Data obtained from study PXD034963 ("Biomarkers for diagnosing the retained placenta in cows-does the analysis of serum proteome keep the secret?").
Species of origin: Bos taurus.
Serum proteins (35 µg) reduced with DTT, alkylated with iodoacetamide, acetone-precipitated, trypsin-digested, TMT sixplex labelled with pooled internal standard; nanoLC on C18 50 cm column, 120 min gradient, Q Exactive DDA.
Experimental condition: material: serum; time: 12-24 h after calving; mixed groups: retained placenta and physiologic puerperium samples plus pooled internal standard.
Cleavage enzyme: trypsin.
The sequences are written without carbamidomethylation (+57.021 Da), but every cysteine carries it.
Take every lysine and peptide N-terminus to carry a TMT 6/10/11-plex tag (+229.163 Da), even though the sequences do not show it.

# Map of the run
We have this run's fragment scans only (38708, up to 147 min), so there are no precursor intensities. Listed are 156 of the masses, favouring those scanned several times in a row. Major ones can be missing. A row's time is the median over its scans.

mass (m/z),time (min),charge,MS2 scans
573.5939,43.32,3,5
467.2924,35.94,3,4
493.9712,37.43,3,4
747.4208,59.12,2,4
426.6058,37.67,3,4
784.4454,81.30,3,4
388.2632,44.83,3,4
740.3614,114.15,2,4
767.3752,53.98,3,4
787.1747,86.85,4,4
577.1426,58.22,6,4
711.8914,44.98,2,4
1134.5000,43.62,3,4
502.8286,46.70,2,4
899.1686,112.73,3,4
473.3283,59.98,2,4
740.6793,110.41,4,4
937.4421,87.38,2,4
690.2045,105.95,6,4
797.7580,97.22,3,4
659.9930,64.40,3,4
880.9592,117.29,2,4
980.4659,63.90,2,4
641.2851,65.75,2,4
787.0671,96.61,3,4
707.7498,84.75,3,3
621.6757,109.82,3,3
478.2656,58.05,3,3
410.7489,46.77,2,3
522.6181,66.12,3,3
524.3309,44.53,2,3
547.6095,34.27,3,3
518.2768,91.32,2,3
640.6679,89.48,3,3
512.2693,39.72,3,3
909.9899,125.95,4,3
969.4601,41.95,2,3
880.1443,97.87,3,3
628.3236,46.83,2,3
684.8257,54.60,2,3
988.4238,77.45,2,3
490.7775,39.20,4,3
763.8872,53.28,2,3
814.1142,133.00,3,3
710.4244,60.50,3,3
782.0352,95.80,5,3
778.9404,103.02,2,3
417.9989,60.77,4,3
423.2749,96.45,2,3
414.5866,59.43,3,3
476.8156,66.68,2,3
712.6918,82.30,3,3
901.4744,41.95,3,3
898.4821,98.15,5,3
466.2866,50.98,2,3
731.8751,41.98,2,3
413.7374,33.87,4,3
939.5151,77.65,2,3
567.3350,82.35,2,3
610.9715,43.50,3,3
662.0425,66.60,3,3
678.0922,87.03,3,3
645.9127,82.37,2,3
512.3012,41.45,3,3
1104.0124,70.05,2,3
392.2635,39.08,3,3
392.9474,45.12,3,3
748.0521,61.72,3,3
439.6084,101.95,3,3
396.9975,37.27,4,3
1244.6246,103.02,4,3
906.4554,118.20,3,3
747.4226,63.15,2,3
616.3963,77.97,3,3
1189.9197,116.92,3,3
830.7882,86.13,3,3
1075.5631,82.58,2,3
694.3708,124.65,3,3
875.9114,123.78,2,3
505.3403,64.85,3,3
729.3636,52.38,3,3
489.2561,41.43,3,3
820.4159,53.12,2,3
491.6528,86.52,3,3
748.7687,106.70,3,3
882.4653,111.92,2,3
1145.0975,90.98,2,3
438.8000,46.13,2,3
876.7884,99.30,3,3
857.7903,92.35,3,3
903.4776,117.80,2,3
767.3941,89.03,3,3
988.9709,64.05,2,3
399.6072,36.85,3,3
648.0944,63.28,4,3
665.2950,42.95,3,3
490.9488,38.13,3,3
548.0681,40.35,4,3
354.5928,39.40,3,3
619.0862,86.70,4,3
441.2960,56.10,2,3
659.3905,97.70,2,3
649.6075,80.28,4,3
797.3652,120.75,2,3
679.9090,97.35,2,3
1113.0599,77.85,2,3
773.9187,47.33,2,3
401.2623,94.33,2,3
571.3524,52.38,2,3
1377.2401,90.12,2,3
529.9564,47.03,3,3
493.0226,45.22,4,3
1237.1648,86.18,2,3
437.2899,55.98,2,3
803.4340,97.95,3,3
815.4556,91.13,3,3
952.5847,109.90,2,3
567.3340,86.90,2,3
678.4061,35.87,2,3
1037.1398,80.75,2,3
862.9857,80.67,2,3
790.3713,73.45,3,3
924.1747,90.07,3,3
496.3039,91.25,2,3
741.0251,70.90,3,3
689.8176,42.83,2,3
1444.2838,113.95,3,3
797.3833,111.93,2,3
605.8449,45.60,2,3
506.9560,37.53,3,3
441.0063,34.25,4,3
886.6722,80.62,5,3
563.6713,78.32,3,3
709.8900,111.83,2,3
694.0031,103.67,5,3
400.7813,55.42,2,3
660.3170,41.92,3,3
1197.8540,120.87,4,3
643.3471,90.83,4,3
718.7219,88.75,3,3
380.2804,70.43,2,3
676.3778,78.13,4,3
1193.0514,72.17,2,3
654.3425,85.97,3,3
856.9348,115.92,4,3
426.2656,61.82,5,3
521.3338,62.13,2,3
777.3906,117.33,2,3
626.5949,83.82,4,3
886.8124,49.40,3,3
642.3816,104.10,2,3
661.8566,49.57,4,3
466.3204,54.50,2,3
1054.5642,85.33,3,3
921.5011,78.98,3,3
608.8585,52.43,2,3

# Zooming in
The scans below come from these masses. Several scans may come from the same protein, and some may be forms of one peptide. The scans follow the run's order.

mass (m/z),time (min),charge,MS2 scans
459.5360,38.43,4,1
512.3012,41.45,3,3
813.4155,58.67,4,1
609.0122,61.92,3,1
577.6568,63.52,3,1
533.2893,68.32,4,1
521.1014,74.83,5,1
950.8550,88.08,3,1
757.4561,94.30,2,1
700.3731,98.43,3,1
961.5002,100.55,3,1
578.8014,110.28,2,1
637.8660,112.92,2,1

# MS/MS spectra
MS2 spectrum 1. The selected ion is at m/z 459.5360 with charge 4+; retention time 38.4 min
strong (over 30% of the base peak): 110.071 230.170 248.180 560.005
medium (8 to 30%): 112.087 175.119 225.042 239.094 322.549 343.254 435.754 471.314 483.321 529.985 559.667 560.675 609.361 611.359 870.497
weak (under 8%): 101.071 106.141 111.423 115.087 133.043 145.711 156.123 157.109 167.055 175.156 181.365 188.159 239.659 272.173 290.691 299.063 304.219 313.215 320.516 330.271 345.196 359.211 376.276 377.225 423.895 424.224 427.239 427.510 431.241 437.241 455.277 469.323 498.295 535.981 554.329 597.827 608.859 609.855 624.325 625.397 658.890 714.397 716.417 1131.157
Interpretation: none found

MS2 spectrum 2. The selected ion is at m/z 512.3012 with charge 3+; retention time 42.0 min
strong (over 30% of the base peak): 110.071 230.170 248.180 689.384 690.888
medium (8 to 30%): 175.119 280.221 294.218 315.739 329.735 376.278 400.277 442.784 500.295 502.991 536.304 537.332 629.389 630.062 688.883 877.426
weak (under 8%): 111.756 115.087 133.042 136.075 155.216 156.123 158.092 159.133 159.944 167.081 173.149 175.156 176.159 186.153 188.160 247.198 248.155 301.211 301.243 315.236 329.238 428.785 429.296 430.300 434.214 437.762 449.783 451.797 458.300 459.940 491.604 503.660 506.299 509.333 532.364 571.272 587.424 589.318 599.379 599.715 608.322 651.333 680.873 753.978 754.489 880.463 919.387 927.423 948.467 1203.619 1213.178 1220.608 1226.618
Interpretation: KAPEDCK
Confidence: 98%
Matched peaks:
ion	m/z
y1	376.278
y2	536.304
y3	651.333
y5	877.426
y6	948.467
b1	587.424
b1(2+)	294.218
b2(2+)	329.735
b4(2+)	442.784
b5(2+)	500.295
p-H2O(3+)	506.299
immonium C(cam)	133.042
intact tag	230.170

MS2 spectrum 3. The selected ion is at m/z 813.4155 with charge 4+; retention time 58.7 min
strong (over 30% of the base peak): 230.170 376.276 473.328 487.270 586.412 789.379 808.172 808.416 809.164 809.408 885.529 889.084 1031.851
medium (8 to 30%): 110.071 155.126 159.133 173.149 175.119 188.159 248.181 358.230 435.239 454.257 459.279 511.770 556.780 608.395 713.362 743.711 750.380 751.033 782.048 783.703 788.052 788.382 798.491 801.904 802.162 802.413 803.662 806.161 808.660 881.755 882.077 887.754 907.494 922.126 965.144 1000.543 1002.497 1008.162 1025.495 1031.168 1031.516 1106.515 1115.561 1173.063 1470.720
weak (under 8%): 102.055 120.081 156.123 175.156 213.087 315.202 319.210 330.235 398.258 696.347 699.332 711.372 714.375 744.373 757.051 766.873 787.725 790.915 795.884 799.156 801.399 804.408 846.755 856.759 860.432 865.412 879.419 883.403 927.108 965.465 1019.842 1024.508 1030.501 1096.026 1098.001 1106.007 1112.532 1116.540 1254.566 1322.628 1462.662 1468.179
Interpretation: unidentified

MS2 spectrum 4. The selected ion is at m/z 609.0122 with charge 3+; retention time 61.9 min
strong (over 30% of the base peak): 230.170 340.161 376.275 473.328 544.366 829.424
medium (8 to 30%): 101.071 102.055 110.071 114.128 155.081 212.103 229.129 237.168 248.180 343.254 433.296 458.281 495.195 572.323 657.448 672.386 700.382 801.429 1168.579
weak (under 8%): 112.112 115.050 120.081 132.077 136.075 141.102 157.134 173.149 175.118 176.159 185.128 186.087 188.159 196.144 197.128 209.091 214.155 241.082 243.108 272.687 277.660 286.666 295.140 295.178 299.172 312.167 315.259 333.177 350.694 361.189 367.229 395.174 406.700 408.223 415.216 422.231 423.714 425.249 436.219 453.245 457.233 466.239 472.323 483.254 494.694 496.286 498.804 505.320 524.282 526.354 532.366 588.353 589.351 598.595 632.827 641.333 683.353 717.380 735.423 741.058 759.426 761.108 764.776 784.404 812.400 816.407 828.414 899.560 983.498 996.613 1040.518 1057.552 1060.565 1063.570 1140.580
Interpretation: LDNQEPGGQIAPK
Confidence: 99%
Matched peaks:
ion	m/z
y1	376.275
y2	473.328
y2(2+)	237.168
y3	544.366
y3(2+)	272.687
y4	657.448
y8(2+)	498.804
b1	343.254
b2	458.281
b3	572.323
b4	700.382
b5	829.424
b7	983.498
b8	1040.518
b9	1168.579
y3-H2O	526.354
b4-NH3	683.353
b5-NH3	812.400
a1	315.259
a4	672.386
a5	801.429
a9	1140.580
internal GG	115.050
internal PG	155.081
internal IA-CO	157.134
internal IA	185.128
internal GQ	186.087
internal PGG	212.103
internal NQ	243.108
internal GQI	299.172
internal PGGQ	340.161
internal PGGQI	453.245
internal PGGQIA	524.282
immonium Q	101.071
immonium E	102.055
intact tag	230.170

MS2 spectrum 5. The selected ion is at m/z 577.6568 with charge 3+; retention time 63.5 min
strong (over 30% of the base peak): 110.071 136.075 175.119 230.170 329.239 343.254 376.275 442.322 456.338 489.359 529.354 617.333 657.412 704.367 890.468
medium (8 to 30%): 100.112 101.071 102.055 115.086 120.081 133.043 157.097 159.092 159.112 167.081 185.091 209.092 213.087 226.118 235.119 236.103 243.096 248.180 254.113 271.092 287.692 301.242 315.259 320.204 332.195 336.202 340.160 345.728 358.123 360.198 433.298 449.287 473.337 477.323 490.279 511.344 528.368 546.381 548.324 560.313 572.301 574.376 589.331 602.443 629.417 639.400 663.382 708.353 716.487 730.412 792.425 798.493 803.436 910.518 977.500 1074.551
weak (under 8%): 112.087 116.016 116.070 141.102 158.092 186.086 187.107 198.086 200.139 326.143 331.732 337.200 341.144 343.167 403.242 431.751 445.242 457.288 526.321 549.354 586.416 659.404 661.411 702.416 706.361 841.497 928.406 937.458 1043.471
Interpretation: INCIPDQSPTK
Confidence: 90%
Matched peaks:
ion	m/z
y1	376.275
y2	477.323
y3	574.376
y3(2+)	287.692
y4	661.411
b1	343.254
b3	617.333
b4	730.412
a1	315.259
a3	589.331
a4	702.416
immonium Q	101.071
immonium C(cam)	133.043
intact tag	230.170

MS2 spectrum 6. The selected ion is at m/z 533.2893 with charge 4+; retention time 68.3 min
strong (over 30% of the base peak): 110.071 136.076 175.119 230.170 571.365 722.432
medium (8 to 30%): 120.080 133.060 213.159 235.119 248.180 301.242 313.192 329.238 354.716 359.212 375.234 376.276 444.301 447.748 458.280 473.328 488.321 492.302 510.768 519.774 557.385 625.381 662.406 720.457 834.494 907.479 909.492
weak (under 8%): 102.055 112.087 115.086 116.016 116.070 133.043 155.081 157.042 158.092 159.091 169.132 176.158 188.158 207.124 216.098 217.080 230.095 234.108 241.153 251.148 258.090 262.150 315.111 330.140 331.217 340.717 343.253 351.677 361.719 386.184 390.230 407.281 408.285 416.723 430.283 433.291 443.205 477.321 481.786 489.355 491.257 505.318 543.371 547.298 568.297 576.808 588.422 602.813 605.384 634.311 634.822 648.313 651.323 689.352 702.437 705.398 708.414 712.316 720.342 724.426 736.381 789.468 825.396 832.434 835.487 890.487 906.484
Interpretation: EVLHADSGPCLPHLLSR
Confidence: 99%
Matched peaks:
ion	m/z
y1	175.119
y2	262.150
y3	375.234
y4	488.321
y5	625.381
y5(2+)	313.192
y6	722.432
y6(2+)	361.719
b1	359.212
b2	458.280
b3	571.365
b4	708.414
b4(2+)	354.716
b5(2+)	390.230
b6(2+)	447.748
b7(2+)	491.257
b8(2+)	519.774
b9(2+)	568.297
b10(2+)	648.313
y1-NH3	158.092
y6-NH3	705.398
b8-H2O(2+)	510.768
a1	331.217
a2	430.283
a3	543.371
internal GP	155.081
internal PH-CO	207.124
internal VL	213.159
internal PC-CO	230.095
internal PH	235.119
internal LH	251.148
internal PC	258.090
internal GPC	315.111
immonium E	102.055
immonium H	110.071
immonium R-NH3	112.087
immonium C(cam)	133.043
intact tag	230.170

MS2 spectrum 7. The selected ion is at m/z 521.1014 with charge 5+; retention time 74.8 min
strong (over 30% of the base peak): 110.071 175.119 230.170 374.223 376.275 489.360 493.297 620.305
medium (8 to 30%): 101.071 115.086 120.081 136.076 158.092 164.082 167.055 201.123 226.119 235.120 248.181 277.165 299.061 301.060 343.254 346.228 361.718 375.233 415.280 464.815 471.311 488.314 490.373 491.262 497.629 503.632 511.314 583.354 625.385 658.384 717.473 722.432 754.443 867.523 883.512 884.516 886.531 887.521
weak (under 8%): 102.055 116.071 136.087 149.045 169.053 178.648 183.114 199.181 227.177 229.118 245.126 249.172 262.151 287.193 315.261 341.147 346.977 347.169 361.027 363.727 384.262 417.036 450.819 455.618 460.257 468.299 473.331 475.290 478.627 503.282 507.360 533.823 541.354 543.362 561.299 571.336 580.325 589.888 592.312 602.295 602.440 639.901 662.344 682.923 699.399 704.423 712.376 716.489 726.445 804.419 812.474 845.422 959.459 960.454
Interpretation: LKEVLHADSGPCLPHLLSR isolated at M+1
Confidence: 99%
Matched peaks:
ion	m/z
y1	175.119
y2	262.151
y3	375.233
y4	488.314
y5	625.385
y6	722.432
y6(2+)	361.718
b1	343.254
b3(2+)	415.280
b4(2+)	464.815
b6(2+)	589.888
b8(2+)	682.923
b8(3+)	455.618
b10(3+)	503.632
y1-NH3	158.092
y2-NH3	245.126
y6-H2O	704.423
a1	315.261
immonium E	102.055
immonium H	110.071
intact tag	230.170

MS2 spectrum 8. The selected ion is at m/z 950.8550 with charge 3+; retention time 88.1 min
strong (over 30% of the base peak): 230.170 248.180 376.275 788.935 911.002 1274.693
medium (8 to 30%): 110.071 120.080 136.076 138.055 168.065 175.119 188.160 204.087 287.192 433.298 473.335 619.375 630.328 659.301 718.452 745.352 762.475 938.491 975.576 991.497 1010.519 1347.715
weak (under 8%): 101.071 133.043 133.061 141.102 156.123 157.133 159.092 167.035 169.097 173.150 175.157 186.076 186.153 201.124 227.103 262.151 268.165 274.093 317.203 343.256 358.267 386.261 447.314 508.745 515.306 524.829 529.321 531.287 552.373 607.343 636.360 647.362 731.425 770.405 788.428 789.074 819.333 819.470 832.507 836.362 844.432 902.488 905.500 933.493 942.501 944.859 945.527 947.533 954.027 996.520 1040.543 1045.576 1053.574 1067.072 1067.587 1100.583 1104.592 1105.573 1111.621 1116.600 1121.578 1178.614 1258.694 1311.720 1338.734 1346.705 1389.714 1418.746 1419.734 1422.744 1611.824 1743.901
Interpretation: GVEDDVFIKDPSDGSIVWGK
Confidence: 99%
Matched peaks:
ion	m/z
y1	376.275
y2	433.298
y3	619.375
y4	718.452
y7	975.576
y10	1274.693
y11	1389.714
b1	287.192
b2	386.261
b3	515.306
b4	630.328
b5	745.352
b6	844.432
b7	991.497
b8	1104.592
b9(2+)	731.425
b10(2+)	788.935
b13(2+)	938.491
b15(2+)	1010.519
b16(2+)	1067.072
b17(2+)	1116.600
b12-NH3	1743.901
a2	358.267
p-H2O(3+)	944.859
immonium F	120.080
immonium W	159.092
intact tag	230.170

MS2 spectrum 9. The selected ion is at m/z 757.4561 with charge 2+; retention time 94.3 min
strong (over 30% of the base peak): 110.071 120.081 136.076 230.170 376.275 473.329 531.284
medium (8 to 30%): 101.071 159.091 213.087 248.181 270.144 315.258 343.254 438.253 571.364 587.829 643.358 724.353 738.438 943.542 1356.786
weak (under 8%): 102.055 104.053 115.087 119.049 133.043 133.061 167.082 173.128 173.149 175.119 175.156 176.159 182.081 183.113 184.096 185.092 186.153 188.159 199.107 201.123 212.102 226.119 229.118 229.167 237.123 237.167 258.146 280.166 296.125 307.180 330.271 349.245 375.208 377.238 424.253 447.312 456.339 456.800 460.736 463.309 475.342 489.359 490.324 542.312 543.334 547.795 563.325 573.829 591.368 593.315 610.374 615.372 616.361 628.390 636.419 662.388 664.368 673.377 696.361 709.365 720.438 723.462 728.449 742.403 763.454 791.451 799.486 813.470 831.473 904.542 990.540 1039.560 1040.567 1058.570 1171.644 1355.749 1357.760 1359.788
Interpretation: ILDGYLFSK
Confidence: 99%
Matched peaks:
ion	m/z
y1	376.275
y2	463.309
y3	610.374
y4	723.462
y6	943.542
y7	1058.570
y8	1171.644
b1	343.254
b2	456.339
b3	571.364
b4	628.390
b5	791.451
b6	904.542
y7-H2O	1040.567
a1	315.258
a5	763.454
immonium F	120.081
immonium Y	136.076
intact tag	230.170

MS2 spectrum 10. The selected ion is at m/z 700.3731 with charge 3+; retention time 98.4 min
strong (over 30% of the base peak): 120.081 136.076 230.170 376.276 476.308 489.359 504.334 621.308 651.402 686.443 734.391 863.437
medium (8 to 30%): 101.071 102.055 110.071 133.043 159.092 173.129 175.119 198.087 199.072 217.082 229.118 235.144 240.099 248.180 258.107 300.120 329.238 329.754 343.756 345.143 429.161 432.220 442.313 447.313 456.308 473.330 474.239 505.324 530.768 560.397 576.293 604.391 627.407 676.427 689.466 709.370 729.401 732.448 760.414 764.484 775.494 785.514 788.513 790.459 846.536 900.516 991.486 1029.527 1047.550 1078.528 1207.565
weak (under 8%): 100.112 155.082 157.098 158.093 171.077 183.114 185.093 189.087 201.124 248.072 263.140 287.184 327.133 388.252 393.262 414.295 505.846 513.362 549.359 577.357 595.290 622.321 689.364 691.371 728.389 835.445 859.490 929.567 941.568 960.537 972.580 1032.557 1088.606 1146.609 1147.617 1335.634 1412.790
Interpretation: EDFLEQSEQLFGAK
Confidence: 99%
Matched peaks:
ion	m/z
y1	376.276
y2	447.313
y3	504.334
y4	651.402
y5	764.484
b2	474.239
b3	621.308
b4	734.391
b5	863.437
b6	991.486
b7	1078.528
b8	1207.565
b9	1335.634
a5	835.445
internal EQS-H2O	327.133
internal EQS	345.143
immonium Q	101.071
immonium E	102.055
immonium F	120.081
intact tag	230.170

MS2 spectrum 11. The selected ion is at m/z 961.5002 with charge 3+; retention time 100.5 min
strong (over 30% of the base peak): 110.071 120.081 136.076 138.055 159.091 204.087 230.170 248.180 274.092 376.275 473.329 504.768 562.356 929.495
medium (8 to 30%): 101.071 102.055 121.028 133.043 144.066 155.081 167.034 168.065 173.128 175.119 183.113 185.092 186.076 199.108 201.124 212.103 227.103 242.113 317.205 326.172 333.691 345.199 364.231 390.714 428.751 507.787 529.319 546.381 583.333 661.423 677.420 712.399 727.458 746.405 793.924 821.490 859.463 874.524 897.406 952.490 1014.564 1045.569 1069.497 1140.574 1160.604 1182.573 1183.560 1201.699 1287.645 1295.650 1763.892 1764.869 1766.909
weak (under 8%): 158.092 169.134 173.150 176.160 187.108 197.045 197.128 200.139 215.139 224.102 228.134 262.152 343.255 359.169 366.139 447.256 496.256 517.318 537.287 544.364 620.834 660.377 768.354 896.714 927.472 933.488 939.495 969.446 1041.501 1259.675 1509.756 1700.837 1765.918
Interpretation: LSSPLFGNDVNNVLLTAEYQTSNR isolated at M+1
Confidence: 85%
Also possible: LSSPLFGNDVNN[Deamidated]VLLTAEYQTSNR 10%
Matched peaks for the leading candidate:
ion	m/z
y1	175.119
y6	768.354
y7	897.406
y9	1069.497
y10	1182.573
y11	1295.650
b1	343.255
b3	517.318
b5	727.458
b6	874.524
b8	1045.569
b9	1160.604
b10	1259.675
y1-NH3	158.092
y3-NH3	359.169
immonium Q	101.071
immonium E	102.055
immonium F	120.081
immonium Y	136.076
intact tag	230.170

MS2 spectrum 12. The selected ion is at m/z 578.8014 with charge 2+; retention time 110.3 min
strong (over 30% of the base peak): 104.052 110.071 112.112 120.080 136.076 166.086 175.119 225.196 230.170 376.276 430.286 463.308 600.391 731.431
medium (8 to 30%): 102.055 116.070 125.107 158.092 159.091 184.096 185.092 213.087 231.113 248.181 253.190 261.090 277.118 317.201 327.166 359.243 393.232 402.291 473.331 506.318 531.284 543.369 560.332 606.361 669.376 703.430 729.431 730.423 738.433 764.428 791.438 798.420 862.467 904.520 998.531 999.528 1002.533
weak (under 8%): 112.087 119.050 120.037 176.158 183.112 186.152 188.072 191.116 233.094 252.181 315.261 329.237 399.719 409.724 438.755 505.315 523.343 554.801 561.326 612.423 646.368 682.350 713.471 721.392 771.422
Interpretation: SIIGMMEF
Confidence: 99%
Matched peaks:
ion	m/z
y1	166.086
b1	317.201
b2	430.286
b3	543.369
b4	600.391
b5	731.431
b6	862.467
y2-H2O	277.118
a2	402.291
immonium E	102.055
immonium M	104.052
immonium F	120.080
intact tag	230.170

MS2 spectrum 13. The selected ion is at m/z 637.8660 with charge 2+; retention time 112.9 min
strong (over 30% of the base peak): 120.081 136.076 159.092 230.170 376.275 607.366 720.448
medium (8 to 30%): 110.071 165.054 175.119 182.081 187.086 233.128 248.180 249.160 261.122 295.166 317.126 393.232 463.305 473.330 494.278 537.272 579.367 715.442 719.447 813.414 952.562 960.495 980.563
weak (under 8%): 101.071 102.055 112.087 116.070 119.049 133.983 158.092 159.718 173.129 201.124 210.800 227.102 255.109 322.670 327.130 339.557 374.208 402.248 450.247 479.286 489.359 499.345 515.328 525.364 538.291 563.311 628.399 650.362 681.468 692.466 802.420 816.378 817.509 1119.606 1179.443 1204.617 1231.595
Interpretation: YTLLPYLY
Confidence: 50%
Also possible: YTLLPYIY 50%
Matched peaks for the leading candidate:
ion	m/z
y1	182.081
y2	295.166
b1	393.232
b2	494.278
b3	607.366
b4	720.448
b5	817.509
b6	980.563
y4-H2O	537.272
a3	579.367
internal LPY	374.208
immonium Y	136.076
intact tag	230.170

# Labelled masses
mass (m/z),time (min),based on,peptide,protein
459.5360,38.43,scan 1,unassigned,-
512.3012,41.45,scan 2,KAPEDCK,SERPINF2
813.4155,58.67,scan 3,unassigned,-
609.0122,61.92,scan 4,LDNQEPGGQIAPK,SERPINF2
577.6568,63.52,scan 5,INCIPDQSPTK,MGAM
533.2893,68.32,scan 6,EVLHADSGPCLPHLLSR,SERPINF2
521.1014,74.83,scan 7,LKEVLHADSGPCLPHLLSR isolated at M+1,SERPINF2
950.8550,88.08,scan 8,GVEDDVFIKDPSDGSIVWGK,MGAM
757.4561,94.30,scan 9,ILDGYLFSK,MGAM
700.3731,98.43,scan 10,EDFLEQSEQLFGAK,SERPINF2
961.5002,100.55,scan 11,LSSPLFGNDVNNVLLTAEYQTSNR isolated at M+1,MGAM
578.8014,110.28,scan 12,SIIGMMEF,MGAM
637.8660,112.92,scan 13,YTLLPYLY (I or L uncertain),MGAM

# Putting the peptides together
- Scans 2, 4, 6, 7 and 10: 5 peptides of Alpha-2-antiplasmin (SERPINF2, P28800). These scans cover residues 53-72, 133-151 and 177-190 of its 492 residues.
- Scans 5, 8, 9, 11, 12 and 13: 6 peptides of Maltase-glucoamylase (MGAM, A0ABI0NWJ5). These scans cover residues 72-82, 131-154, 530-538, 689-696, 1306-1325 and 1509-1516 of its 1850 residues.